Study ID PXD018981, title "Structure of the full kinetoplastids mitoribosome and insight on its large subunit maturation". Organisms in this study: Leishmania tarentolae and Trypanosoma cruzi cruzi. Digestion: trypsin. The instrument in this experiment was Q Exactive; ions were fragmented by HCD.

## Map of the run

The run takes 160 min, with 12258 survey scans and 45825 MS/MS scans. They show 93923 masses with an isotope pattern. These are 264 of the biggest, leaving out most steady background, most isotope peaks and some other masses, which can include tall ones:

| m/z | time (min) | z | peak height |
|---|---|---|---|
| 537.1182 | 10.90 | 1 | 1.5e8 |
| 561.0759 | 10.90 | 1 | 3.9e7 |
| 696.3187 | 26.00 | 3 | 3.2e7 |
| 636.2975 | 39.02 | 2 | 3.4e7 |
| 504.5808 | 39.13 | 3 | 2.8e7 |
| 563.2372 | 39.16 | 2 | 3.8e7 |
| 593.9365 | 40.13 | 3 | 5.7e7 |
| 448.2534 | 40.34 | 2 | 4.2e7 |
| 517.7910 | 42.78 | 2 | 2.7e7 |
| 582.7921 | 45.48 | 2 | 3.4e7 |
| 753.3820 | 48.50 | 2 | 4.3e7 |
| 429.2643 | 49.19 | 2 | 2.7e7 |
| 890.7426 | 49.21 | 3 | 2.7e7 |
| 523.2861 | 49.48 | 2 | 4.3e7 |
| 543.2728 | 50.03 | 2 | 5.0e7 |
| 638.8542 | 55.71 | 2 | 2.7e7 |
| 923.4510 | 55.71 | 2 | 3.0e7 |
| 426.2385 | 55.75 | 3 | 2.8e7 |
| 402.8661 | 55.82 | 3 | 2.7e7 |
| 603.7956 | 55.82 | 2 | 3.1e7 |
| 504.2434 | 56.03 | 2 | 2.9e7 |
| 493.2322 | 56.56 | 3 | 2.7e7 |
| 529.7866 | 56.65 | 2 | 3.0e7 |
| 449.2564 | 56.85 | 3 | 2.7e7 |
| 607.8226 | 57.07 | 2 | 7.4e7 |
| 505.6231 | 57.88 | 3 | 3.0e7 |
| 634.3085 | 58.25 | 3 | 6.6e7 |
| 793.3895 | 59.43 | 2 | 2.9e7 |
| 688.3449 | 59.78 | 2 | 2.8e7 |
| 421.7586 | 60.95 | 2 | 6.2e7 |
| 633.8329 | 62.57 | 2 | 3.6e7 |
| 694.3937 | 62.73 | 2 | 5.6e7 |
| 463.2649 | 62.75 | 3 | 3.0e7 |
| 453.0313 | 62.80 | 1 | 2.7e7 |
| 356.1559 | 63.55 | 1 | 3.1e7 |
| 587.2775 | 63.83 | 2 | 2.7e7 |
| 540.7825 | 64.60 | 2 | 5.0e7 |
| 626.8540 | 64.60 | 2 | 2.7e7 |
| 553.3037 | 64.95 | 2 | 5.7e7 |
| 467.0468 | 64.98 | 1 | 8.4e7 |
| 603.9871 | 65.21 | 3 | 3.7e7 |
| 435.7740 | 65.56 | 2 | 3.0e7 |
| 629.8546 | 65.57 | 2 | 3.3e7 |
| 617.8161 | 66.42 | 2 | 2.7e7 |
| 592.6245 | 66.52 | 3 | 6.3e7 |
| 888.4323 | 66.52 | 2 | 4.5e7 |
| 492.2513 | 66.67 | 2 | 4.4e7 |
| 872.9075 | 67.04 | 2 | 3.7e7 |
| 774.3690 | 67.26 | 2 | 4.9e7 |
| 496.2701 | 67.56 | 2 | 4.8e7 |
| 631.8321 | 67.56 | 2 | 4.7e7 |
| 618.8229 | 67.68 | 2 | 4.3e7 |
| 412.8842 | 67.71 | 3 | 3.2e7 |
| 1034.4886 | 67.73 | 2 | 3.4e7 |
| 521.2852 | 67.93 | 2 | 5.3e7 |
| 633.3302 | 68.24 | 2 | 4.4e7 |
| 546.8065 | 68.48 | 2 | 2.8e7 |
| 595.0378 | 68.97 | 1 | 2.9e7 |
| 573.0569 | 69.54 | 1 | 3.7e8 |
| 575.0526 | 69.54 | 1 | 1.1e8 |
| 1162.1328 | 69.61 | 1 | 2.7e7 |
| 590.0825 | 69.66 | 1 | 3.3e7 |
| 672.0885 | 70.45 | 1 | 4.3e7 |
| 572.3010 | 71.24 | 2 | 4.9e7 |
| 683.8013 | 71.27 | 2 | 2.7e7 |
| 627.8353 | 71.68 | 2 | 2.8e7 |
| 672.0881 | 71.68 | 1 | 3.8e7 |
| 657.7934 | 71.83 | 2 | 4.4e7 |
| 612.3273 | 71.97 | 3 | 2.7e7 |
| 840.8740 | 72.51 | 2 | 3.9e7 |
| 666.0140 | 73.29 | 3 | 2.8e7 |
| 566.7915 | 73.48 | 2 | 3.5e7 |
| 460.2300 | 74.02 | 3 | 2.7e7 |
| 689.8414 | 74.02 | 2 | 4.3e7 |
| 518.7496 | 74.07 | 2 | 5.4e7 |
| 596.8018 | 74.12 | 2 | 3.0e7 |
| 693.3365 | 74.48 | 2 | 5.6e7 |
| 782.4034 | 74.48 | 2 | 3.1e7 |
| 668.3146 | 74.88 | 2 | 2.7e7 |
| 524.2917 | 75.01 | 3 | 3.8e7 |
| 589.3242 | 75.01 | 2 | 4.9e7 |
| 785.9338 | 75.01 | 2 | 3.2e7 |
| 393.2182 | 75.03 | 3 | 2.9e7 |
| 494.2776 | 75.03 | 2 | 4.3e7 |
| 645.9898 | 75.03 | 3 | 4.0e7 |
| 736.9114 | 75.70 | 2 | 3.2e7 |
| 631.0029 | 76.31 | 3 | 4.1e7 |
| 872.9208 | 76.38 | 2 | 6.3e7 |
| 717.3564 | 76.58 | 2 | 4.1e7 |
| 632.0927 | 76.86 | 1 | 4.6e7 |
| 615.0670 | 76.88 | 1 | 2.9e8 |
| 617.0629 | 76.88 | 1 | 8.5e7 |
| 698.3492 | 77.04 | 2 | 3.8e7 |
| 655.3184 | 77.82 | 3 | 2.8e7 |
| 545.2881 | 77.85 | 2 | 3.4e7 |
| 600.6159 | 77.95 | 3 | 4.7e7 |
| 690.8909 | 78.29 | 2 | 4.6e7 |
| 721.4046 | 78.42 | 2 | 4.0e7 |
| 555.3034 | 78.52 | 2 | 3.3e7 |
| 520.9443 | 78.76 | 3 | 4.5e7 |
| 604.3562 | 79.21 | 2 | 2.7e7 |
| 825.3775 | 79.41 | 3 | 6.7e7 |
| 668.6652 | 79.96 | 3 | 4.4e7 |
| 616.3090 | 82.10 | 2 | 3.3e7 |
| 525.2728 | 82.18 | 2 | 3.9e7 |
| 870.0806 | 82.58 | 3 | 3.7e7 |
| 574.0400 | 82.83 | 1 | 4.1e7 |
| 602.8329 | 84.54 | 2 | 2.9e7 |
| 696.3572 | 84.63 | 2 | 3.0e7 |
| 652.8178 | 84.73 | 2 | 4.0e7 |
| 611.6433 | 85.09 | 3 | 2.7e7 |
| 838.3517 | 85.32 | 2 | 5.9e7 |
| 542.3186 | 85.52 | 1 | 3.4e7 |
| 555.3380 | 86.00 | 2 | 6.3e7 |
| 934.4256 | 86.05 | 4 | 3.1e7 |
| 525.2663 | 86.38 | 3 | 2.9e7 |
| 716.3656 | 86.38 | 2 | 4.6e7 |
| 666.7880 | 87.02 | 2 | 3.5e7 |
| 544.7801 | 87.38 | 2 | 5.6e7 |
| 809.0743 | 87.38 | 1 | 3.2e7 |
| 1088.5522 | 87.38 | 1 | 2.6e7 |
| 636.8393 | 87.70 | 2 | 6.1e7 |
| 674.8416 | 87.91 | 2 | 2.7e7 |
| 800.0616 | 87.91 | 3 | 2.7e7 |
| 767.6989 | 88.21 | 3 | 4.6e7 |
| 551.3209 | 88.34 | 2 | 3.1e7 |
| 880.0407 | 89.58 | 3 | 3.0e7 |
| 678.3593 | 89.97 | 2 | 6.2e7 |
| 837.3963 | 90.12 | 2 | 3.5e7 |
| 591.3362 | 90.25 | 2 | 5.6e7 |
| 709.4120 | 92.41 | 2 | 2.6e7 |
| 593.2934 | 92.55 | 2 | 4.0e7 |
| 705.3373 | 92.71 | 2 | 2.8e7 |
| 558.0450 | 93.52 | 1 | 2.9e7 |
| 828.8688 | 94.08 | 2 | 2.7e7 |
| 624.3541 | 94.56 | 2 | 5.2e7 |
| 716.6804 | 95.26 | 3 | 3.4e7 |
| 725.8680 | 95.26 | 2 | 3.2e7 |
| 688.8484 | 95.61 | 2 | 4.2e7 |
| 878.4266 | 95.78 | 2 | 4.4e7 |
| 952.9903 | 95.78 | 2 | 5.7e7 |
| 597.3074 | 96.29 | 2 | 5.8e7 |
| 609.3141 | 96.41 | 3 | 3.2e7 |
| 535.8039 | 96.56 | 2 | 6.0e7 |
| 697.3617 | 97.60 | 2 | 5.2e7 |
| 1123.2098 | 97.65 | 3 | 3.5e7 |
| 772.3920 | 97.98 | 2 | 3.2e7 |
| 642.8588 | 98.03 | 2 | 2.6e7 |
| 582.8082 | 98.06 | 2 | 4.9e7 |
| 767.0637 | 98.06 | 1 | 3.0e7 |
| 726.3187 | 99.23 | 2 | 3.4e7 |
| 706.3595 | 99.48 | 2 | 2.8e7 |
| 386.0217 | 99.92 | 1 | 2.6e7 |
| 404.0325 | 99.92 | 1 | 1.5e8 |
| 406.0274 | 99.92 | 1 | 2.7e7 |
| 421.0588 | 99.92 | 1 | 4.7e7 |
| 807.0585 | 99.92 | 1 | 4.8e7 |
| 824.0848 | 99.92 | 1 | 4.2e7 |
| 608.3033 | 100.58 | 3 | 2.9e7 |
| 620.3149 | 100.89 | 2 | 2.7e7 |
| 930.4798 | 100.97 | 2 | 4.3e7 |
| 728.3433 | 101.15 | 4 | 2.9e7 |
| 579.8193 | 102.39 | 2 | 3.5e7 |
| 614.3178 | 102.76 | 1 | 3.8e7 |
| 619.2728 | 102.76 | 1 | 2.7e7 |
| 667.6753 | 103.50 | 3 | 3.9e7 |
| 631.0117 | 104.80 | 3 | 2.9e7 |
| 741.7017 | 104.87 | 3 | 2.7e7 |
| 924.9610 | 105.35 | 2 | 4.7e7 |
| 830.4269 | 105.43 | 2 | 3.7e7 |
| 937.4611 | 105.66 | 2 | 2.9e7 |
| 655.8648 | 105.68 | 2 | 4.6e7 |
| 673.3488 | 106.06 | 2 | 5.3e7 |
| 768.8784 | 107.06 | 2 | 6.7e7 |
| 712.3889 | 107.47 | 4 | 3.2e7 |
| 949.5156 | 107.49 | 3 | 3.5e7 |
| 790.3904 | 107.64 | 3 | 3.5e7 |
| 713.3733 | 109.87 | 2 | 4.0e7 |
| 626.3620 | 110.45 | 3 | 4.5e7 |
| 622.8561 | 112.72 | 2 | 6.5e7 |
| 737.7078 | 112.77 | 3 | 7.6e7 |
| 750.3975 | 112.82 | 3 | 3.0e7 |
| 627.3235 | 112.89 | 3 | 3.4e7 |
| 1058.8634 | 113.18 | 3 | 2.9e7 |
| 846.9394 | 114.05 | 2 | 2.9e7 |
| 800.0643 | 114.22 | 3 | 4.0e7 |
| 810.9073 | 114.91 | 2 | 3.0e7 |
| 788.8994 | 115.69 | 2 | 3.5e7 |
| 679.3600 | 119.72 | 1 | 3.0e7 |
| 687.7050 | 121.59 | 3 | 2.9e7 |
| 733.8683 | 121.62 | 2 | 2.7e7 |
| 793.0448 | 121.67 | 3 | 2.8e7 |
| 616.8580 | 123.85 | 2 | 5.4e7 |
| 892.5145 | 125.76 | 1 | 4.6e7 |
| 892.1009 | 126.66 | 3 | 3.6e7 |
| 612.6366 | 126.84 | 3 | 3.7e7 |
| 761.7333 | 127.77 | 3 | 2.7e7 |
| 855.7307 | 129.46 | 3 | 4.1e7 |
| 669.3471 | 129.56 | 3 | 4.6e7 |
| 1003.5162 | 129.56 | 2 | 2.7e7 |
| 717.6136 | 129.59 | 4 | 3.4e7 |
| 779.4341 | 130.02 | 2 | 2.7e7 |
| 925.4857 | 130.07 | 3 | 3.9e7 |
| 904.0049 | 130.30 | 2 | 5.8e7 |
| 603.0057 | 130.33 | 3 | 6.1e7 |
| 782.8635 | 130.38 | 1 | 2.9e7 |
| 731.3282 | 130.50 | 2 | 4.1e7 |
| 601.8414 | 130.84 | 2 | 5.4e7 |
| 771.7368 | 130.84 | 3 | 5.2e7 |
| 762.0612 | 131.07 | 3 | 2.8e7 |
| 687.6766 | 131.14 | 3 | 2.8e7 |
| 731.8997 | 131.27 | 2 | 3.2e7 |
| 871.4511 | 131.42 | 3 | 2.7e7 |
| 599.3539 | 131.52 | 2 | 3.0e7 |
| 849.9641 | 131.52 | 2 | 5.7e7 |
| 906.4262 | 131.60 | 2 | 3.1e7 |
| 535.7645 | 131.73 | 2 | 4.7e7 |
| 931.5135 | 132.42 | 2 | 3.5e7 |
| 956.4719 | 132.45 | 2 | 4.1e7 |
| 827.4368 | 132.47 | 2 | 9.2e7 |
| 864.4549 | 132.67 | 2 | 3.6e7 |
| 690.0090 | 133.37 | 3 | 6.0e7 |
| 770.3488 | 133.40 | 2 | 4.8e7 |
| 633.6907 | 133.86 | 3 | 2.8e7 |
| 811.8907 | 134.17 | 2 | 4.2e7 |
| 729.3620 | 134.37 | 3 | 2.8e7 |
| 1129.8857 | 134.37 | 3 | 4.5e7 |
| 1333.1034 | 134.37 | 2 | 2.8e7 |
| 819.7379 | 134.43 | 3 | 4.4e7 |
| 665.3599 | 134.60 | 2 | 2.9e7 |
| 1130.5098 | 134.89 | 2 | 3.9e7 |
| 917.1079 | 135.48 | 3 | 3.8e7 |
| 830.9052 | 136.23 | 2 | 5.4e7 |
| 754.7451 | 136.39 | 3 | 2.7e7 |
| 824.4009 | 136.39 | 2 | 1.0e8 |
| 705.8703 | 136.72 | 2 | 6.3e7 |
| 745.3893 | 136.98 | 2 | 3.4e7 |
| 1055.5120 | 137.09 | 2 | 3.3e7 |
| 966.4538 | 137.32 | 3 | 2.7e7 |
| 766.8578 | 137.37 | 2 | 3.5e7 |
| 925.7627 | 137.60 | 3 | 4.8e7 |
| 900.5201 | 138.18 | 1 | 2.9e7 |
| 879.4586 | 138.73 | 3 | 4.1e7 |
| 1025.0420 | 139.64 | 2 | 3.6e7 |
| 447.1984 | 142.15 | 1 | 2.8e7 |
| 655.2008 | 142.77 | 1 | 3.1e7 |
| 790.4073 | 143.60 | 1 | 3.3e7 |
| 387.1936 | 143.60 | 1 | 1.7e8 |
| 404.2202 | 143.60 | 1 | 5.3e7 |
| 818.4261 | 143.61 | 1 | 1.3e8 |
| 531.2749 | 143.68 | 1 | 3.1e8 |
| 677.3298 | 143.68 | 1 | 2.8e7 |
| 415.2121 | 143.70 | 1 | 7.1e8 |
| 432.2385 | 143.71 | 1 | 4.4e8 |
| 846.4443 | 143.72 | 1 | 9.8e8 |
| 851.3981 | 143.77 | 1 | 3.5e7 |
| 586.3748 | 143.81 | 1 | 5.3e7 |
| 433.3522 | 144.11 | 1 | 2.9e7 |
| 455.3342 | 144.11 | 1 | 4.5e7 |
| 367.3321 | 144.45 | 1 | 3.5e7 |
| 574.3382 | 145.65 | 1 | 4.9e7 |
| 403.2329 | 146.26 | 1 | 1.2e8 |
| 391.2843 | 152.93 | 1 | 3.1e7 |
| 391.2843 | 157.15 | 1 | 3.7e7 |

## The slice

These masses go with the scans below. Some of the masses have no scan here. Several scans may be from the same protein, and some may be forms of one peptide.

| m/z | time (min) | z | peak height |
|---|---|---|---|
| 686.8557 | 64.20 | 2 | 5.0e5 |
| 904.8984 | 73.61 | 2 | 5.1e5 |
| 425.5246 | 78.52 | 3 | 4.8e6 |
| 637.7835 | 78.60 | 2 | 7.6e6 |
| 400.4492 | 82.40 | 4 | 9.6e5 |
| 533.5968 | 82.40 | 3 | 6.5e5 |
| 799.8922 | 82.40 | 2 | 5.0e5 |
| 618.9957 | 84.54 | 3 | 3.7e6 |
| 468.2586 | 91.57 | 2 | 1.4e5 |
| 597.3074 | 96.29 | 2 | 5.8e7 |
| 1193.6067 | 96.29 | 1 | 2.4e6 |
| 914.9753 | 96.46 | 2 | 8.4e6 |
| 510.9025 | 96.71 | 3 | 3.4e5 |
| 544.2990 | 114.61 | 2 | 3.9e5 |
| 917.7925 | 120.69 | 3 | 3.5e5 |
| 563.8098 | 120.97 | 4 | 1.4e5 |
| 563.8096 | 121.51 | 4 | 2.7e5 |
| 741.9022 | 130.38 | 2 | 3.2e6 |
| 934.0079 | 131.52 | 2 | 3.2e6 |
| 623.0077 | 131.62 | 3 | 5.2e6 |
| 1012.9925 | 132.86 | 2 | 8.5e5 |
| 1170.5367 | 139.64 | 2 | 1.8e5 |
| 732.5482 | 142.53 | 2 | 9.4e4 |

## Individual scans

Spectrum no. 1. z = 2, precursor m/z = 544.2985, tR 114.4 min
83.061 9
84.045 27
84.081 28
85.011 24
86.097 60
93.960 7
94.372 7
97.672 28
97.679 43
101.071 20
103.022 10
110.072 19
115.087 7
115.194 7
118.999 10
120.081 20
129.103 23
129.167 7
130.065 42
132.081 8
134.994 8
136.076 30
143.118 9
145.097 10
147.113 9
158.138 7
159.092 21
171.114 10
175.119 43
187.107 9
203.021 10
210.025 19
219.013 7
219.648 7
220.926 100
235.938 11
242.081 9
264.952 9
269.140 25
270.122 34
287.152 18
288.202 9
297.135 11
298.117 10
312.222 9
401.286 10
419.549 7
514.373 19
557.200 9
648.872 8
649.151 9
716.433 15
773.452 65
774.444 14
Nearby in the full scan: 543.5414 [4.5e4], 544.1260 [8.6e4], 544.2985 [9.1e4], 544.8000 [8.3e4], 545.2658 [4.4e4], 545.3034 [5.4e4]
What it could be:
* QWGSDLLLR [0.99]
Fragment annotation:
83.061 9 ?
84.045 27 Imm-Q-NH3
84.081 28 ?
85.011 24 ?
86.097 60 Imm-L/I
93.960 7 ?
94.372 7 ?
97.672 28 ?
97.679 43 ?
101.071 20 a1+
103.022 10 ?
110.072 19 ?
115.087 7 ?
115.194 7 ?
118.999 10 ?
120.081 20 ?
129.103 23 ?
129.167 7 ?
130.065 42 ?
132.081 8 ?
134.994 8 ?
136.076 30 ?
143.118 9 ?
145.097 10 ?
147.113 9 ?
158.138 7 ?
159.092 21 Imm-W
171.114 10 ?
175.119 43 y1+
187.107 9 ?
203.021 10 ?
210.025 19 ?
219.013 7 ?
219.648 7 ?
220.926 100 ?
235.938 11 ?
242.081 9 ?
264.952 9 ?
269.140 25 ?
270.122 34 ?
287.152 18 a2+
288.202 9 y2+
297.135 11 b2-H2O+
298.117 10 b2-NH3+
312.222 9 ?
401.286 10 y3+
419.549 7 ?
514.373 19 y4+
557.200 9 b5-NH3+
648.872 8 ?
649.151 9 ?
716.433 15 y6+
773.452 65 y7+
774.444 14 ?

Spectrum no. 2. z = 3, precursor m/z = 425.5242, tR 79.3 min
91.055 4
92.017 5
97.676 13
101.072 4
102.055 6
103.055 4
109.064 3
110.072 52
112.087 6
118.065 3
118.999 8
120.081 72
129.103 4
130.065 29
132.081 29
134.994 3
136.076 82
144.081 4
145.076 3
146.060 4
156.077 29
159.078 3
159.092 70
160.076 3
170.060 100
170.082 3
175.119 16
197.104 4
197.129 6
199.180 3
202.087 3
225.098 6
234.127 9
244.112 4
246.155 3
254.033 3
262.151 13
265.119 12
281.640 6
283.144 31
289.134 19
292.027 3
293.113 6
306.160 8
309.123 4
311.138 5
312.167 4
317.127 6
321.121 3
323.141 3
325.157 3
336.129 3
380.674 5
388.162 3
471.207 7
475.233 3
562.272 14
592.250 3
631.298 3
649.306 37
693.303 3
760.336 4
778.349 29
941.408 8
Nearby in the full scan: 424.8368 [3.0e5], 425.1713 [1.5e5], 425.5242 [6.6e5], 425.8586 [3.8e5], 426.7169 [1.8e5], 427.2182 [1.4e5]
What it could be:
* WFYESHYSR [0.99]
Fragment annotation:
91.055 4 ?
92.017 5 ?
97.676 13 ?
101.072 4 ?
102.055 6 Imm-E
103.055 4 ?
109.064 3 ?
110.072 52 Imm-H
112.087 6 Imm-R-NH3
118.065 3 ?
118.999 8 ?
120.081 72 Imm-F
129.103 4 ?
130.065 29 ?
132.081 29 ?
134.994 3 ?
136.076 82 Imm-Y
144.081 4 ?
145.076 3 ?
146.060 4 ?
156.077 29 ?
159.078 3 ?
159.092 70 Imm-W
160.076 3 ?
170.060 100 ?
170.082 3 ?
175.119 16 y1+
197.104 4 SH-CO internal
197.129 6 ?
199.180 3 ?
202.087 3 ?
225.098 6 SH internal
234.127 9 ?
244.112 4 ?
246.155 3 ?
254.033 3 ?
262.151 13 y2+
265.119 12 YE-CO internal
281.640 6 y4++
283.144 31 FY-CO internal
289.134 19 ?
292.027 3 ?
293.113 6 YE internal
306.160 8 a2+
309.123 4 ?
311.138 5 FY internal
312.167 4 ?
317.127 6 ?
321.121 3 ?
323.141 3 ?
325.157 3 y5++
336.129 3 ?
380.674 5 y6-H2O++
388.162 3 SHY internal
471.207 7 y7++
475.233 3 ?
562.272 14 y4+
592.250 3 ?
631.298 3 y5-H2O+
649.306 37 y5+
693.303 3 ?
760.336 4 y6-H2O+
778.349 29 y6+
941.408 8 y7+

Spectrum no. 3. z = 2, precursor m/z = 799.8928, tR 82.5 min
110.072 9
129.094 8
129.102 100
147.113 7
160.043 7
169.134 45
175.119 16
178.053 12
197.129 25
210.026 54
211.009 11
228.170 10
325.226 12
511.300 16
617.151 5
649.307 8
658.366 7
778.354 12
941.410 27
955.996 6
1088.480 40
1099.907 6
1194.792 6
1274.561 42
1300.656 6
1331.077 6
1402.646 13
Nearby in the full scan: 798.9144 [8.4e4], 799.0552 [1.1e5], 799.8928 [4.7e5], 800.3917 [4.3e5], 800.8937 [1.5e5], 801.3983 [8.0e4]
Relative to scan 2, this peptide measures about 324.22 Da heavier. Shared peaks include scan 2's y1+, y5+, y6+ and y7+.
What it could be:
* PVKWFYESHYSR [0.99]
Fragment annotation:
110.072 9 Imm-H
129.094 8 ?
129.102 100 ?
147.113 7 ?
160.043 7 ?
169.134 45 a2+
175.119 16 y1+
178.053 12 ?
197.129 25 b2+
210.026 54 ?
211.009 11 ?
228.170 10 VK internal
325.226 12 b3+
511.300 16 b4+
617.151 5 ?
649.307 8 y5+
658.366 7 b5+
778.354 12 y6+
941.410 27 y7+
955.996 6 ?
1088.480 40 y8+
1099.907 6 ?
1194.792 6 ?
1274.561 42 y9+
1300.656 6 ?
1331.077 6 ?
1402.646 13 y10+

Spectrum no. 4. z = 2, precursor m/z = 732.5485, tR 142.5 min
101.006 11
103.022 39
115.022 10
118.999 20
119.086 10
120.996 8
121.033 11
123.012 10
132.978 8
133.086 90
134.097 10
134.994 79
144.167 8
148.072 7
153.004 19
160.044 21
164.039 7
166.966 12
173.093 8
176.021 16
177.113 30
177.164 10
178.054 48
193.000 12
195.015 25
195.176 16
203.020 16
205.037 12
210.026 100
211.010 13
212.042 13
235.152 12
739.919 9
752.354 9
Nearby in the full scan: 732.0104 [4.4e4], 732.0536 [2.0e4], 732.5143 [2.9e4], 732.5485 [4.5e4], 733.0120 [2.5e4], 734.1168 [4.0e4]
What it could be: not identified

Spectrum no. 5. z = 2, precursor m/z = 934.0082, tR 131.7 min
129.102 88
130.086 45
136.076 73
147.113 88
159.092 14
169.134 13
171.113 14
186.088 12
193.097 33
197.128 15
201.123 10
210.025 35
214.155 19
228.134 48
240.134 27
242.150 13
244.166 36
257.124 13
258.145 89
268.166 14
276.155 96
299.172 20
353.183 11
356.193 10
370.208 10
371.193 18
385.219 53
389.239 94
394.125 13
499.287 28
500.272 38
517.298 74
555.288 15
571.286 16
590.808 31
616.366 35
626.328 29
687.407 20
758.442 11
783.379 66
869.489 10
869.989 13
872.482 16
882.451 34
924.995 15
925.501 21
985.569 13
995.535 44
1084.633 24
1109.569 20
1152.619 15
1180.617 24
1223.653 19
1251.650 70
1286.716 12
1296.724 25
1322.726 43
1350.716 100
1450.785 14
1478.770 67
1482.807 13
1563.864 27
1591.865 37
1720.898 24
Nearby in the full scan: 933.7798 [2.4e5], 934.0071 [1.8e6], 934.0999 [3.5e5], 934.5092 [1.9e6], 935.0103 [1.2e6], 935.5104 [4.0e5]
What it could be:
* EVRWPDVINAAVQIEK [0.99]
Fragment annotation:
129.102 88 y1-H2O+
130.086 45 y1-NH3+
136.076 73 ?
147.113 88 y1+
159.092 14 Imm-W
169.134 13 ?
171.113 14 AV internal
186.088 12 NA internal
193.097 33 ?
197.128 15 ?
201.123 10 a2+
210.025 35 ?
214.155 19 QI-CO internal
228.134 48 IN internal
240.134 27 ?
242.150 13 QI internal
244.166 36 ?
257.124 13 NAA internal
258.145 89 y2-H2O+
268.166 14 ?
276.155 96 y2+
299.172 20 INA internal
353.183 11 QIE-H2O internal
356.193 10 NAAV internal
370.208 10 INAA internal
371.193 18 QIE internal
385.219 53 b3+
389.239 94 y3+
394.125 13 ?
499.287 28 y4-H2O+
500.272 38 y4-NH3+
517.298 74 y4+
555.288 15 b9++
571.286 16 ?
590.808 31 b10++
616.366 35 y5+
626.328 29 b11++
687.407 20 y6+
758.442 11 y7+
783.379 66 b6+
869.489 10 y15++
869.989 13 y15++ M+1
872.482 16 y8+
882.451 34 b7+
924.995 15 precursor-H2O++
925.501 21 precursor-NH3++
985.569 13 y9+
995.535 44 b8+
1084.633 24 y10+
1109.569 20 b9+
1152.619 15 a10+
1180.617 24 b10+
1223.653 19 a11+
1251.650 70 b11+
1286.716 12 ?
1296.724 25 y12+
1322.726 43 a12+
1350.716 100 b12+
1450.785 14 a13+
1478.770 67 b13+
1482.807 13 y13+
1563.864 27 a14+
1591.865 37 b14+
1720.898 24 b15+

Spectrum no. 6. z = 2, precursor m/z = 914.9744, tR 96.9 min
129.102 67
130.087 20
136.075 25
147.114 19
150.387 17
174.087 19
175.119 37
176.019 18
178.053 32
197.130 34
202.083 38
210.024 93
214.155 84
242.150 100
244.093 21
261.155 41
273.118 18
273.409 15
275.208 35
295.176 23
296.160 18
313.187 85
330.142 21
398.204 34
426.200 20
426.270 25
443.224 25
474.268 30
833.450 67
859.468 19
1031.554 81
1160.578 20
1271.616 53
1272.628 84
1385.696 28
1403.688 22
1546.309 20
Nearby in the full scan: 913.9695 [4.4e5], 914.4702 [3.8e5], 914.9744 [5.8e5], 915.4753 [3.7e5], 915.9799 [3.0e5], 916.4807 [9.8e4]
What it could be: unassigned

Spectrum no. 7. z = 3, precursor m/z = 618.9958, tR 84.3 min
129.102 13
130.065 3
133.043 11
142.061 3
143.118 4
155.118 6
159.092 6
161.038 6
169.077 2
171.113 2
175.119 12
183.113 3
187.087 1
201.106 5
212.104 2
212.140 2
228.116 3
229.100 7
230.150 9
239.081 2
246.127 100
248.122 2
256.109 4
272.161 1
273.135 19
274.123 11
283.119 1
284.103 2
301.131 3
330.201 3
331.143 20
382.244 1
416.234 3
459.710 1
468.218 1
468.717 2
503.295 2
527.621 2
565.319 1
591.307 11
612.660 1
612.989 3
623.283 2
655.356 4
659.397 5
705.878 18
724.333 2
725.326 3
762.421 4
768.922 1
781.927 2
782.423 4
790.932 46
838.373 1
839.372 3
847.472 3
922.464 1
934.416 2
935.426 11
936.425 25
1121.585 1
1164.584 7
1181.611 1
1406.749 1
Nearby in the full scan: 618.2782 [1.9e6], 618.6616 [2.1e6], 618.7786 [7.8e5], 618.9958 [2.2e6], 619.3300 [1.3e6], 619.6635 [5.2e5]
What it could be: none found

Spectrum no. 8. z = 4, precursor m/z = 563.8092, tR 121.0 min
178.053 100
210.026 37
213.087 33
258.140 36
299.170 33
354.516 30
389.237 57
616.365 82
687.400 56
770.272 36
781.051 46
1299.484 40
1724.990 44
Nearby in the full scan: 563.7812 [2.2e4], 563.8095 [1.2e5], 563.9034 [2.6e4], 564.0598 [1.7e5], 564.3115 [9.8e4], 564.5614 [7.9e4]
Compared with scan 5, this peptide measures about 385.21 Da heavier. The peaks in common include scan 5's y3+, y5+ and y6+.
What it could be:
* TQREVRWPDVINAAVQIEK [0.60]
* anything else [0.40]
Fragment annotation:
178.053 100 ?
210.026 37 ?
213.087 33 b2-NH3+
258.140 36 y2-H2O+
299.170 33 INA internal
354.516 30 ?
389.237 57 y3+
616.365 82 y5+
687.400 56 y6+
770.272 36 ?
781.051 46 ?
1299.484 40 ?
1724.990 44 ?

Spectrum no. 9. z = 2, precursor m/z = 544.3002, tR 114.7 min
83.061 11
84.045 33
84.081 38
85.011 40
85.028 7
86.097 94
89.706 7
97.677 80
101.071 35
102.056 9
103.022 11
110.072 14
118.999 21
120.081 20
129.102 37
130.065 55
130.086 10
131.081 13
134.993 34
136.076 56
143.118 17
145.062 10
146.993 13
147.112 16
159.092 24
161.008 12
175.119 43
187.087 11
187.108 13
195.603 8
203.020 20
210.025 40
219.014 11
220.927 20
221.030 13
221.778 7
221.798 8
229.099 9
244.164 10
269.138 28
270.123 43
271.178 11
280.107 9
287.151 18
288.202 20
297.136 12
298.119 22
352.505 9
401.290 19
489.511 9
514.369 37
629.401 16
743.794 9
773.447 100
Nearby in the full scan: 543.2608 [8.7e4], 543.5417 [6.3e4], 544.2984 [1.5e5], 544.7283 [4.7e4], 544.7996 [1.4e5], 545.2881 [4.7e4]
Same precursor as scan 1 and at about the same time. Shared peaks include scan 1's y1+, y2+, y3+, y4+ and y7+.
What it could be:
* QWGSDLLLR [0.99]
Fragment annotation:
83.061 11 ?
84.045 33 Imm-Q-NH3
84.081 38 ?
85.011 40 ?
85.028 7 ?
86.097 94 Imm-L/I
89.706 7 ?
97.677 80 ?
101.071 35 a1+
102.056 9 ?
103.022 11 ?
110.072 14 ?
118.999 21 ?
120.081 20 ?
129.102 37 ?
130.065 55 ?
130.086 10 ?
131.081 13 ?
134.993 34 ?
136.076 56 ?
143.118 17 ?
145.062 10 ?
146.993 13 ?
147.112 16 ?
159.092 24 Imm-W
161.008 12 ?
175.119 43 y1+
187.087 11 ?
187.108 13 ?
195.603 8 ?
203.020 20 ?
210.025 40 ?
219.014 11 ?
220.927 20 ?
221.030 13 ?
221.778 7 ?
221.798 8 ?
229.099 9 ?
244.164 10 ?
269.138 28 ?
270.123 43 ?
271.178 11 y2-NH3+
280.107 9 ?
287.151 18 a2+
288.202 20 y2+
297.136 12 b2-H2O+
298.119 22 b2-NH3+
352.505 9 ?
401.290 19 y3+
489.511 9 ?
514.369 37 y4+
629.401 16 y5+
743.794 9 ?
773.447 100 y7+

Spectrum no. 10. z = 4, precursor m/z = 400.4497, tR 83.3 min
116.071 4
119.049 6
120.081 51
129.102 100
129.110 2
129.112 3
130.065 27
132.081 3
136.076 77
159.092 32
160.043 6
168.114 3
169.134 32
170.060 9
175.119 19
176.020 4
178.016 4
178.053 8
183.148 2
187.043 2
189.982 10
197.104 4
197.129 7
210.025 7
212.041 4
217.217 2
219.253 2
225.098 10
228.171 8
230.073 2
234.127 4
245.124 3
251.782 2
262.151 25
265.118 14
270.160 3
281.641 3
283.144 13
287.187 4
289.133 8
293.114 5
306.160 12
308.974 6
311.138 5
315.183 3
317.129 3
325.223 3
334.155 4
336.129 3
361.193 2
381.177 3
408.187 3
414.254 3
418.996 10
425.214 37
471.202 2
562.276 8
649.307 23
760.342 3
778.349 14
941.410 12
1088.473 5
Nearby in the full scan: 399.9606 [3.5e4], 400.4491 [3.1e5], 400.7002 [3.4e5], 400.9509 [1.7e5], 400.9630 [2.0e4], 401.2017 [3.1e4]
Same neutral mass as scan 3, at another charge. Shared peaks include that scan's b2+, b3+, y1+, y5+, y6+, y7+ and y8+.
What it could be:
* PVKWFYESHYSR [0.99]
Fragment annotation:
116.071 4 ?
119.049 6 ?
120.081 51 Imm-F
129.102 100 ?
129.110 2 ?
129.112 3 Imm-R
130.065 27 ?
132.081 3 ?
136.076 77 Imm-Y
159.092 32 Imm-W
160.043 6 ?
168.114 3 ?
169.134 32 a2+
170.060 9 ?
175.119 19 y1+
176.020 4 ?
178.016 4 ?
178.053 8 ?
183.148 2 ?
187.043 2 ?
189.982 10 ?
197.104 4 SH-CO internal
197.129 7 b2+
210.025 7 ?
212.041 4 ?
217.217 2 ?
219.253 2 ?
225.098 10 SH internal
228.171 8 VK internal
230.073 2 ?
234.127 4 ?
245.124 3 y2-NH3+
251.782 2 ?
262.151 25 y2+
265.118 14 YE-CO internal
270.160 3 ?
281.641 3 y4++
283.144 13 FY-CO internal
287.187 4 KW-CO internal
289.133 8 ?
293.114 5 YE internal
306.160 12 WF-CO internal
308.974 6 ?
311.138 5 FY internal
315.183 3 KW internal
317.129 3 ?
325.223 3 b3+
334.155 4 WF internal
336.129 3 ?
361.193 2 ?
381.177 3 ?
408.187 3 y3-NH3+
414.254 3 ?
418.996 10 ?
425.214 37 y3+
471.202 2 ?
562.276 8 y4+
649.307 23 y5+
760.342 3 y6-H2O+
778.349 14 y6+
941.410 12 y7+
1088.473 5 y8+

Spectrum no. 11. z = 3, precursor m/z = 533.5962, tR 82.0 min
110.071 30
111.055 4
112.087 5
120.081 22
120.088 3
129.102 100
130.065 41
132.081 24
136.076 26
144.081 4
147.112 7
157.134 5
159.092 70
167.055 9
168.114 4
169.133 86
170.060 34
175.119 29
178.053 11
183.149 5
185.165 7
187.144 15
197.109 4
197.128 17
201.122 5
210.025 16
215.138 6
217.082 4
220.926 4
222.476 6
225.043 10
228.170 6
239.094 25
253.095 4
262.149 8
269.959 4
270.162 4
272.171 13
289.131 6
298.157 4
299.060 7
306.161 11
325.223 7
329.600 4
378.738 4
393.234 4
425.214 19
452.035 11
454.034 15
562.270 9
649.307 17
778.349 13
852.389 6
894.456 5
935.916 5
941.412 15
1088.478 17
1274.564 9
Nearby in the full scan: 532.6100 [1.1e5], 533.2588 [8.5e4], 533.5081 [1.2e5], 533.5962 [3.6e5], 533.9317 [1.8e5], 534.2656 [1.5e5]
Same neutral mass as scan 10, at another charge. The peaks in common include scan 10's y1+, y2+, y3+, y4+, y5+, y6+, y7+ and y8+.
What it could be:
* PVKWFYESHYSR [0.99]
Fragment annotation:
110.071 30 Imm-H
111.055 4 ?
112.087 5 Imm-R-NH3
120.081 22 Imm-F
120.088 3 ?
129.102 100 ?
130.065 41 ?
132.081 24 ?
136.076 26 Imm-Y
144.081 4 ?
147.112 7 ?
157.134 5 ?
159.092 70 Imm-W
167.055 9 ?
168.114 4 ?
169.133 86 a2+
170.060 34 ?
175.119 29 y1+
178.053 11 ?
183.149 5 ?
185.165 7 ?
187.144 15 ?
197.109 4 ?
197.128 17 b2+
201.122 5 ?
210.025 16 ?
215.138 6 ?
217.082 4 ES internal
220.926 4 ?
222.476 6 ?
225.043 10 ?
228.170 6 VK internal
239.094 25 ?
253.095 4 ?
262.149 8 y2+
269.959 4 ?
270.162 4 ?
272.171 13 ?
289.131 6 ?
298.157 4 ?
299.060 7 ?
306.161 11 ?
325.223 7 b3+
329.600 4 ?
378.738 4 ?
393.234 4 ?
425.214 19 y3+
452.035 11 ?
454.034 15 ?
562.270 9 y4+
649.307 17 y5+
778.349 13 y6+
852.389 6 ?
894.456 5 ?
935.916 5 ?
941.412 15 y7+
1088.478 17 y8+
1274.564 9 y9+

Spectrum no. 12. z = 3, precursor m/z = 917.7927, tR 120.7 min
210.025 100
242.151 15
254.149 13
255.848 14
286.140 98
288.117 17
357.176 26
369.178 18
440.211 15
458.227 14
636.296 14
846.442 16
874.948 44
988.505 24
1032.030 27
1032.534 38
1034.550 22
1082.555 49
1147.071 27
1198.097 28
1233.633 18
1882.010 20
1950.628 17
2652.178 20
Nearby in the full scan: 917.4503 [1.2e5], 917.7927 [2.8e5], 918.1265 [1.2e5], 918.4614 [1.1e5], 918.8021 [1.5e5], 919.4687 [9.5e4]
What it could be:
* ADVATETSNLGATTAVVDRSPFSGIDR with an M+1 precursor [0.90]
Fragment annotation:
210.025 100 ?
242.151 15 LGA internal
254.149 13 ?
255.848 14 ?
286.140 98 b3+
288.117 17 ?
357.176 26 b4+
369.178 18 ?
440.211 15 b5-H2O+
458.227 14 b5+
636.296 14 ?
846.442 16 y16++
874.948 44 y17++
988.505 24 y19++
1032.030 27 y20++
1032.534 38 y20++ M+1
1034.550 22 y9+
1082.555 49 y21++
1147.071 27 y22++
1198.097 28 ?
1233.633 18 ?
1882.010 20 ?
1950.628 17 ?
2652.178 20 ?

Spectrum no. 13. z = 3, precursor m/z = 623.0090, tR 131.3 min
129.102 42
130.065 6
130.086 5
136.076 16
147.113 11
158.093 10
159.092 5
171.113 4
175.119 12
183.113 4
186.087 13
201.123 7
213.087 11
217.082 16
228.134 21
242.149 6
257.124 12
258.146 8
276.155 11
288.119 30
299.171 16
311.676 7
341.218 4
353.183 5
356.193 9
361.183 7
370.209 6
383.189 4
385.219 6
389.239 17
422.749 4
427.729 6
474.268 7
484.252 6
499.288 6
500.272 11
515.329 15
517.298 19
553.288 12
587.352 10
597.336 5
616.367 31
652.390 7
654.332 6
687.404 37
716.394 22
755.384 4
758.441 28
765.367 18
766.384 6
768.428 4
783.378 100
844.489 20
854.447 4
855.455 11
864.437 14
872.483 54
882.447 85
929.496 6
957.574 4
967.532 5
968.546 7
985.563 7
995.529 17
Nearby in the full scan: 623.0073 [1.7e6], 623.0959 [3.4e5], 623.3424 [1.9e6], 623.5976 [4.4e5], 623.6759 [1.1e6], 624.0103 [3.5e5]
Same neutral mass as scan 5, at another charge and at about the same time. Recurring here: that scan's y2+, y3+, y4+, y5+, y6+, y7+, y8+ and y9+.
What it could be:
* EVRWPDVINAAVQIEK [0.99]
Fragment annotation:
129.102 42 y1-H2O+
130.065 6 ?
130.086 5 y1-NH3+
136.076 16 ?
147.113 11 y1+
158.093 10 NA-CO internal
159.092 5 Imm-W
171.113 4 AV internal
175.119 12 ?
183.113 4 ?
186.087 13 NA internal
201.123 7 a2+
213.087 11 PD internal
217.082 16 ?
228.134 21 IN internal
242.149 6 QI internal
257.124 12 NAA internal
258.146 8 y2-H2O+
276.155 11 y2+
288.119 30 ?
299.171 16 INA internal
311.676 7 ?
341.218 4 VQI internal
353.183 5 ?
356.193 9 NAAV internal
361.183 7 ?
370.209 6 INAA internal
383.189 4 b6-H2O++
385.219 6 b3+
389.239 17 y3+
422.749 4 ?
427.729 6 ?
474.268 7 ?
484.252 6 ?
499.288 6 y4-H2O+
500.272 11 y4-NH3+
515.329 15 ?
517.298 19 y4+
553.288 12 b4-H2O+
587.352 10 ?
597.336 5 ?
616.367 31 y5+
652.390 7 ?
654.332 6 ?
687.404 37 y6+
716.394 22 ?
755.384 4 a6+
758.441 28 y7+
765.367 18 b6-H2O+
766.384 6 ?
768.428 4 ?
783.378 100 b6+
844.489 20 ?
854.447 4 a7+
855.455 11 y8-NH3+
864.437 14 b7-H2O+
872.483 54 y8+
882.447 85 b7+
929.496 6 ?
957.574 4 ?
967.532 5 a8+
968.546 7 y9-NH3+
985.563 7 y9+
995.529 17 b8+

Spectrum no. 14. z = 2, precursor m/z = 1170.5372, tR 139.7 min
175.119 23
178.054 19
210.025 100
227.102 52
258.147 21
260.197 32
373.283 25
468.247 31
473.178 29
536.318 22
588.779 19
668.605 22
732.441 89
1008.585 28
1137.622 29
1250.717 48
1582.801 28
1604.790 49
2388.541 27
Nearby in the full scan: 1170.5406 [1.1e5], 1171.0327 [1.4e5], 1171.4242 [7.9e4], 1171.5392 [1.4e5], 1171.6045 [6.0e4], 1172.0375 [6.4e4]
What it could be: unidentified

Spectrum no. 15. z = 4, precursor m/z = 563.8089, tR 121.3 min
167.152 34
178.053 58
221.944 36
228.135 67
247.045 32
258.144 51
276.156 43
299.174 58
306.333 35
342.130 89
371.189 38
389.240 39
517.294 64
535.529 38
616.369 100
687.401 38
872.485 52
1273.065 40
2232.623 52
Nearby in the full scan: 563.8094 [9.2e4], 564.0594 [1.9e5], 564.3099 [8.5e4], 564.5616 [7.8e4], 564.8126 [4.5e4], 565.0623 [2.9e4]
Compared with scan 13, this peptide measures about 385.20 Da heavier. The peaks in common include scan 13's y2+, y3+, y4+, y5+, y6+ and y8+.
What it could be:
* TQREVRWPDVINAAVQIEK [0.90]
Fragment annotation:
167.152 34 ?
178.053 58 ?
221.944 36 ?
228.135 67 IN internal
247.045 32 ?
258.144 51 y2-H2O+
276.156 43 y2+
299.174 58 INA internal
306.333 35 ?
342.130 89 ?
371.189 38 ?
389.240 39 y3+
517.294 64 y4+
535.529 38 ?
616.369 100 y5+
687.401 38 y6+
872.485 52 y8+
1273.065 40 ?
2232.623 52 ?

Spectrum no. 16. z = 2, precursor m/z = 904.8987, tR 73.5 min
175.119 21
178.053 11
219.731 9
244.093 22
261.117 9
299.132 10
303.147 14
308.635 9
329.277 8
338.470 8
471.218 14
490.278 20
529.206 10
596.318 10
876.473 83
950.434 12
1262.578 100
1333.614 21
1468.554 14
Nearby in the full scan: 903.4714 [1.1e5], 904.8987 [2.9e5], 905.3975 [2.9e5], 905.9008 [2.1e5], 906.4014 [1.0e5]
What it could be:
* GEGMTAPSQSQETWGSR [0.90]
Fragment annotation:
175.119 21 y1+
178.053 11 ?
219.731 9 ?
244.093 22 b3+
261.117 9 ?
299.132 10 ?
303.147 14 ?
308.635 9 ?
329.277 8 ?
338.470 8 ?
471.218 14 ?
490.278 20 ?
529.206 10 b6-H2O+
596.318 10 ?
876.473 83 ?
950.434 12 y8+
1262.578 100 y11+
1333.614 21 y12+
1468.554 14 ?

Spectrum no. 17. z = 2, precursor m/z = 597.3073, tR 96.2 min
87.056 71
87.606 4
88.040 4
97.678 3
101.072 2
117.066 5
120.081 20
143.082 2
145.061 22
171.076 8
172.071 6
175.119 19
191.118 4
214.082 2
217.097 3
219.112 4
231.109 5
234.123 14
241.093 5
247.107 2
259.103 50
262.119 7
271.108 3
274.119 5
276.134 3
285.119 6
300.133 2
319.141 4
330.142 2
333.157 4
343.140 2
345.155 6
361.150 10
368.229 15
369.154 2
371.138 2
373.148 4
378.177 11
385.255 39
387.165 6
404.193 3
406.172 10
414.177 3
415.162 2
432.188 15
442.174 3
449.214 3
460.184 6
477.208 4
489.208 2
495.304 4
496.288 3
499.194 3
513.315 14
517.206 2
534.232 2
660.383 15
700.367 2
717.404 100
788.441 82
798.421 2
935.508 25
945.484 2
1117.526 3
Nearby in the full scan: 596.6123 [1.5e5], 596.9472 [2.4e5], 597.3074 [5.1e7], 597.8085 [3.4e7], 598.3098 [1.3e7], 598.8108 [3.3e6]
What it could be:
* SGNFAGFQPLR [0.99]
Fragment annotation:
87.056 71 Imm-N
87.606 4 ?
88.040 4 ?
97.678 3 ?
101.072 2 Imm-Q
117.066 5 a2+
120.081 20 Imm-F
143.082 2 ?
145.061 22 b2+
171.076 8 ?
172.071 6 GN internal
175.119 19 y1+
191.118 4 FA-CO internal
214.082 2 ?
217.097 3 ?
219.112 4 FA internal
231.109 5 a3+
234.123 14 NF-CO internal
241.093 5 b3-H2O+
247.107 2 ?
259.103 50 b3+
262.119 7 NF internal
271.108 3 ?
274.119 5 ?
276.134 3 FQ internal
285.119 6 ?
300.133 2 ?
319.141 4 GNF internal
330.142 2 ?
333.157 4 NFA internal
343.140 2 ?
345.155 6 ?
361.150 10 ?
368.229 15 y3-NH3+
369.154 2 ?
371.138 2 ?
373.148 4 ?
378.177 11 a4+
385.255 39 y3+
387.165 6 ?
404.193 3 AGFQ internal
406.172 10 b4+
414.177 3 ?
415.162 2 ?
432.188 15 ?
442.174 3 ?
449.214 3 a5+
460.184 6 b5-NH3+
477.208 4 b5+
489.208 2 ?
495.304 4 y4-H2O+
496.288 3 y4-NH3+
499.194 3 ?
513.315 14 y4+
517.206 2 b6-NH3+
534.232 2 b6+
660.383 15 y5+
700.367 2 ?
717.404 100 y6+
788.441 82 y7+
798.421 2 ?
935.508 25 y8+
945.484 2 ?
1117.526 3 ?

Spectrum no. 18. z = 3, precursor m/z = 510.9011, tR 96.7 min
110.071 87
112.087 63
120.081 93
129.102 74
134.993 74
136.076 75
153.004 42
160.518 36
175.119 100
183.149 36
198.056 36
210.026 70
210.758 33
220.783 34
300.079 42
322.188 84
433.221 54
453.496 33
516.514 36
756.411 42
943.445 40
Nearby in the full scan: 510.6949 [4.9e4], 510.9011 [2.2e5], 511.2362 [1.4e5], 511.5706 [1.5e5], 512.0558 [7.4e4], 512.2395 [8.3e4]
What it could be: not identified

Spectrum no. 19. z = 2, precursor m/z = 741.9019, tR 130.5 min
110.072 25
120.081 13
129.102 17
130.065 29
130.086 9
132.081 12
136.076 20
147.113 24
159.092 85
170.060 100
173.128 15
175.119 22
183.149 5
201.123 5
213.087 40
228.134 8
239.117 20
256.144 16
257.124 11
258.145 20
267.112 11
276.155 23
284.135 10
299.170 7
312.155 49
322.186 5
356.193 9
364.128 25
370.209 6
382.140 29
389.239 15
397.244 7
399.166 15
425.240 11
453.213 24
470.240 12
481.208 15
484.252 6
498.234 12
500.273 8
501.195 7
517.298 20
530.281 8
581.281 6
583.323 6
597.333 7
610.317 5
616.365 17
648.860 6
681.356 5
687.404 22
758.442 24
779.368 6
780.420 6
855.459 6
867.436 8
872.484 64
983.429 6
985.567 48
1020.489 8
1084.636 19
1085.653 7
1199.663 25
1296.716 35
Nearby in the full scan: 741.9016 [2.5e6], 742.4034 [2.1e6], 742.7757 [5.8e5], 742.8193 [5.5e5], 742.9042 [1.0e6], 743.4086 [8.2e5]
Relative to scan 5, this peptide measures about 384.21 Da lighter. The peaks in common include that scan's y4+, y5+, y6+, y7+, y8+, y9+, y10+ and y12+. Shifted by that mass: that scan's b6+ to 399.166 (b3+ here), b7+ to 498.234 (b4+ here), b11+ to 867.436 (b8+ here).
What it could be:
* WPDVINAAVQIEK [0.99]
Fragment annotation:
110.072 25 ?
120.081 13 ?
129.102 17 y1-H2O+
130.065 29 ?
130.086 9 y1-NH3+
132.081 12 ?
136.076 20 ?
147.113 24 y1+
159.092 85 Imm-W
170.060 100 ?
173.128 15 ?
175.119 22 ?
183.149 5 ?
201.123 5 ?
213.087 40 PD internal
228.134 8 IN internal
239.117 20 ?
256.144 16 a2+
257.124 11 NAA internal
258.145 20 y2-H2O+
267.112 11 ?
276.155 23 y2+
284.135 10 b2+
299.170 7 INA internal
312.155 49 PDV internal
322.186 5 ?
356.193 9 NAAV internal
364.128 25 ?
370.209 6 INAA internal
382.140 29 ?
389.239 15 y3+
397.244 7 ?
399.166 15 b3+
425.240 11 PDVI internal
453.213 24 ?
470.240 12 a4+
481.208 15 ?
484.252 6 ?
498.234 12 b4+
500.273 8 y4-NH3+
501.195 7 ?
517.298 20 y4+
530.281 8 ?
581.281 6 ?
583.323 6 ?
597.333 7 ?
610.317 5 PDVINA internal
616.365 17 y5+
648.860 6 y12++
681.356 5 ?
687.404 22 y6+
758.442 24 y7+
779.368 6 b7-NH3+
780.420 6 ?
855.459 6 y8-NH3+
867.436 8 b8+
872.484 64 y8+
983.429 6 ?
985.567 48 y9+
1020.489 8 ?
1084.636 19 y10+
1085.653 7 ?
1199.663 25 y11+
1296.716 35 y12+

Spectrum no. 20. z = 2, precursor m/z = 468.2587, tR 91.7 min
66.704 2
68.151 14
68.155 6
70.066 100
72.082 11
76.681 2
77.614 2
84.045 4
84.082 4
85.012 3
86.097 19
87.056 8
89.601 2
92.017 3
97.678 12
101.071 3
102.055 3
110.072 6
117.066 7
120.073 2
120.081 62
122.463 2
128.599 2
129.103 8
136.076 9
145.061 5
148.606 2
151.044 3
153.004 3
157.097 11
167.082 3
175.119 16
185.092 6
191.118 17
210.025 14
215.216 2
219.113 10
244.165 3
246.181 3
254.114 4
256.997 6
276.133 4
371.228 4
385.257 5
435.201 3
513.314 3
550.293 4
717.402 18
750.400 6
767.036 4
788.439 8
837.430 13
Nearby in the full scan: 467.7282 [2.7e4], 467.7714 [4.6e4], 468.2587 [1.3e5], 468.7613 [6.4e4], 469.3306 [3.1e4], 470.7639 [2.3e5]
Relative to scan 17, this peptide measures about 258.10 Da lighter. Recurring here: that scan's y1+, y3+, y4+, y6+ and y7+. Moved by the same mass: scan 17's b5+ to 219.113 (b2+ here), b6+ to 276.133 (b3+ here).
What it could be:
* FAGFQPLR [0.98]
Fragment annotation:
66.704 2 ?
68.151 14 ?
68.155 6 ?
70.066 100 Imm-P
72.082 11 ?
76.681 2 ?
77.614 2 ?
84.045 4 Imm-Q-NH3
84.082 4 ?
85.012 3 ?
86.097 19 Imm-L/I
87.056 8 ?
89.601 2 ?
92.017 3 ?
97.678 12 ?
101.071 3 Imm-Q
102.055 3 ?
110.072 6 ?
117.066 7 ?
120.073 2 ?
120.081 62 Imm-F
122.463 2 ?
128.599 2 ?
129.103 8 ?
136.076 9 ?
145.061 5 ?
148.606 2 ?
151.044 3 ?
153.004 3 ?
157.097 11 ?
167.082 3 ?
175.119 16 y1+
185.092 6 ?
191.118 17 a2+
210.025 14 ?
215.216 2 ?
219.113 10 b2+
244.165 3 ?
246.181 3 ?
254.114 4 ?
256.997 6 ?
276.133 4 b3+
371.228 4 ?
385.257 5 y3+
435.201 3 ?
513.314 3 y4+
550.293 4 ?
717.402 18 y6+
750.400 6 ?
767.036 4 ?
788.439 8 y7+
837.430 13 ?

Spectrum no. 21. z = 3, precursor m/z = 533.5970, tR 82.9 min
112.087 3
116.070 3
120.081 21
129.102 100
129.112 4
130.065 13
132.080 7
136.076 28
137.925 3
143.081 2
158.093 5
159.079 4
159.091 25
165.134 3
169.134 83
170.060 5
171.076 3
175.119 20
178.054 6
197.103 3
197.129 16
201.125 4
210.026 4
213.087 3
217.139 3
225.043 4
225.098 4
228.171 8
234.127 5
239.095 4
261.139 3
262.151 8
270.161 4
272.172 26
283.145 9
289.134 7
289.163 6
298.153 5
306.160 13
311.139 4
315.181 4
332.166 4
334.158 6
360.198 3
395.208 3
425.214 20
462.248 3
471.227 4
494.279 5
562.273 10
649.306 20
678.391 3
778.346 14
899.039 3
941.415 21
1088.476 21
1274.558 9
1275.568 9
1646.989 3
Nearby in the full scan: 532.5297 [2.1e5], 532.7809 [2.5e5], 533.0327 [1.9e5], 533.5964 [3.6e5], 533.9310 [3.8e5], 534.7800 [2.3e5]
The same neutral mass as scan 10, in a different charge state and at about the same time. Shared peaks include that scan's y1+, y2+, y3+, y4+, y5+, y6+, y7+ and y8+.
What it could be:
* PVKWFYESHYSR [0.99]
Fragment annotation:
112.087 3 Imm-R-NH3
116.070 3 ?
120.081 21 Imm-F
129.102 100 ?
129.112 4 Imm-R
130.065 13 ?
132.080 7 ?
136.076 28 Imm-Y
137.925 3 ?
143.081 2 ?
158.093 5 y1-NH3+
159.079 4 ?
159.091 25 Imm-W
165.134 3 ?
169.134 83 a2+
170.060 5 ?
171.076 3 ?
175.119 20 y1+
178.054 6 ?
197.103 3 SH-CO internal
197.129 16 b2+
201.125 4 ?
210.026 4 ?
213.087 3 ?
217.139 3 ?
225.043 4 ?
225.098 4 SH internal
228.171 8 VK internal
234.127 5 ?
239.095 4 ?
261.139 3 ?
262.151 8 y2+
270.161 4 ?
272.172 26 ?
283.145 9 FY-CO internal
289.134 7 ?
289.163 6 ?
298.153 5 ?
306.160 13 WF-CO internal
311.139 4 FY internal
315.181 4 KW internal
332.166 4 ?
334.158 6 WF internal
360.198 3 ?
395.208 3 ?
425.214 20 y3+
462.248 3 KWF internal
471.227 4 ?
494.279 5 b4-NH3+
562.273 10 y4+
649.306 20 y5+
678.391 3 ?
778.346 14 y6+
899.039 3 ?
941.415 21 y7+
1088.476 21 y8+
1274.558 9 y9+
1275.568 9 y9+ M+1
1646.989 3 ?

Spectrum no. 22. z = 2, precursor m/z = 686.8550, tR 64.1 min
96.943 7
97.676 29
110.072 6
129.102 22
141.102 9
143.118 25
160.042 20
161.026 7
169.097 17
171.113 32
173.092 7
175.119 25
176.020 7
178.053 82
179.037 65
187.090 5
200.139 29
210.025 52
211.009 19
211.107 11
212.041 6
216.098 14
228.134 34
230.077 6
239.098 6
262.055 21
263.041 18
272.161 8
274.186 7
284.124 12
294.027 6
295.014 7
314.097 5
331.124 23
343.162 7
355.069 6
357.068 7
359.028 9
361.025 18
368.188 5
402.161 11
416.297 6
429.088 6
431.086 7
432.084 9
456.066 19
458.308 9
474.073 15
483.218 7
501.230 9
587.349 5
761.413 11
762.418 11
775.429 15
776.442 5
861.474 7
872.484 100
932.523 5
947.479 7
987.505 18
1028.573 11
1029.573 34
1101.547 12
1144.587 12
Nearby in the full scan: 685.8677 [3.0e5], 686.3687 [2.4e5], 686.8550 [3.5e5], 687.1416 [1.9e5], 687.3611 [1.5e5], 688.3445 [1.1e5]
What it could be:
* VATNDPSTEALVR [0.99]
Fragment annotation:
96.943 7 ?
97.676 29 ?
110.072 6 ?
129.102 22 ?
141.102 9 ?
143.118 25 a2+
160.042 20 ?
161.026 7 ?
169.097 17 ?
171.113 32 b2+
173.092 7 ?
175.119 25 y1+
176.020 7 ?
178.053 82 ?
179.037 65 ?
187.090 5 ?
200.139 29 ?
210.025 52 ?
211.009 19 ?
211.107 11 ?
212.041 6 ?
216.098 14 ?
228.134 34 ?
230.077 6 ?
239.098 6 ?
262.055 21 ?
263.041 18 ?
272.161 8 b3+
274.186 7 y2+
284.124 12 ?
294.027 6 ?
295.014 7 ?
314.097 5 ?
331.124 23 TND internal
343.162 7 ?
355.069 6 ?
357.068 7 ?
359.028 9 ?
361.025 18 ?
368.188 5 b4-H2O+
402.161 11 ATND internal
416.297 6 ?
429.088 6 ?
431.086 7 ?
432.084 9 ?
456.066 19 ?
458.308 9 y4+
474.073 15 ?
483.218 7 b5-H2O+
501.230 9 b5+
587.349 5 y5+
761.413 11 ?
762.418 11 ?
775.429 15 y7+
776.442 5 ?
861.474 7 ?
872.484 100 y8+
932.523 5 ?
947.479 7 ?
987.505 18 y9+
1028.573 11 ?
1029.573 34 ?
1101.547 12 y10+
1144.587 12 ?

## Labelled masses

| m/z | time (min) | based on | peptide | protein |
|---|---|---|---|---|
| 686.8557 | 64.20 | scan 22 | VATNDPSTEALVR | Uncharacterized protein (A0A640KRN7) |
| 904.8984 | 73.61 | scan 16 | GEGMTAPSQSQETWGSR | Uncharacterized protein (A0A640KRN7) |
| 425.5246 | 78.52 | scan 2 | WFYESHYSR | Chromosome passenger complex (CPC) protein INCENP N terminal (A0A640KUY9) |
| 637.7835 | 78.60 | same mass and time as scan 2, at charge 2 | WFYESHYSR | Chromosome passenger complex (CPC) protein INCENP N terminal (A0A640KUY9) |
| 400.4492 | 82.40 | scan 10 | PVKWFYESHYSR | Chromosome passenger complex (CPC) protein INCENP N terminal (A0A640KUY9) |
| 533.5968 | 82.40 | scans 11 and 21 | PVKWFYESHYSR | Chromosome passenger complex (CPC) protein INCENP N terminal (A0A640KUY9) |
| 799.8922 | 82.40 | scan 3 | PVKWFYESHYSR | Chromosome passenger complex (CPC) protein INCENP N terminal (A0A640KUY9) |
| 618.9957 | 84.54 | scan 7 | unlabelled | - |
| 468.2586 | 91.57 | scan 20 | FAGFQPLR | Chromosome passenger complex (CPC) protein INCENP N terminal (A0A640KUY9) |
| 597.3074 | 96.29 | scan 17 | SGNFAGFQPLR | Chromosome passenger complex (CPC) protein INCENP N terminal (A0A640KUY9) |
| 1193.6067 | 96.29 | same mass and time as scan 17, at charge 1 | SGNFAGFQPLR | Chromosome passenger complex (CPC) protein INCENP N terminal (A0A640KUY9) |
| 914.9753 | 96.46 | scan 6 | unlabelled | - |
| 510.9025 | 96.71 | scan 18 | unlabelled | - |
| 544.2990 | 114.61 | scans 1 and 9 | QWGSDLLLR | Uncharacterized protein (A0A640KRN7) |
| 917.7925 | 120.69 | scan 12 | ADVATETSNLGATTAVVDRSPFSGIDR with an M+1 precursor | Uncharacterized protein (A0A640KRN7) |
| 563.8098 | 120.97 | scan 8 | TQREVRWPDVINAAVQIEK (uncertain) | Chromosome passenger complex (CPC) protein INCENP N terminal (A0A640KUY9), if the peptide is right |
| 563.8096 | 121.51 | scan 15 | TQREVRWPDVINAAVQIEK | Chromosome passenger complex (CPC) protein INCENP N terminal (A0A640KUY9) |
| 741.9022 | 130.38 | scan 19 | WPDVINAAVQIEK | Chromosome passenger complex (CPC) protein INCENP N terminal (A0A640KUY9) |
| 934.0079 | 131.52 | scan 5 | EVRWPDVINAAVQIEK | Chromosome passenger complex (CPC) protein INCENP N terminal (A0A640KUY9) |
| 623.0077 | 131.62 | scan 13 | EVRWPDVINAAVQIEK | Chromosome passenger complex (CPC) protein INCENP N terminal (A0A640KUY9) |
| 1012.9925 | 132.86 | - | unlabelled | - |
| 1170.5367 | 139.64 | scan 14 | unlabelled | - |
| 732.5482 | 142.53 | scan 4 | unlabelled | - |

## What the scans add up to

- Scans 1, 9, 12, 16 and 22: 4 peptides of Uncharacterized protein (LtaPh_3331300, A0A640KRN7). These scans cover residues 18-26, 75-101 and 269-298 of its 414 residues.
- Scans 2, 3, 5, 10, 11, 13, 15, 17, 19, 20 and 21: 7 peptides of Chromosome passenger complex (CPC) protein INCENP N terminal (LtaPh_3539500, A0A640KUY9). These scans cover residues 544-566 and 572-590 of its 604 residues. Scan 8 may belong here too.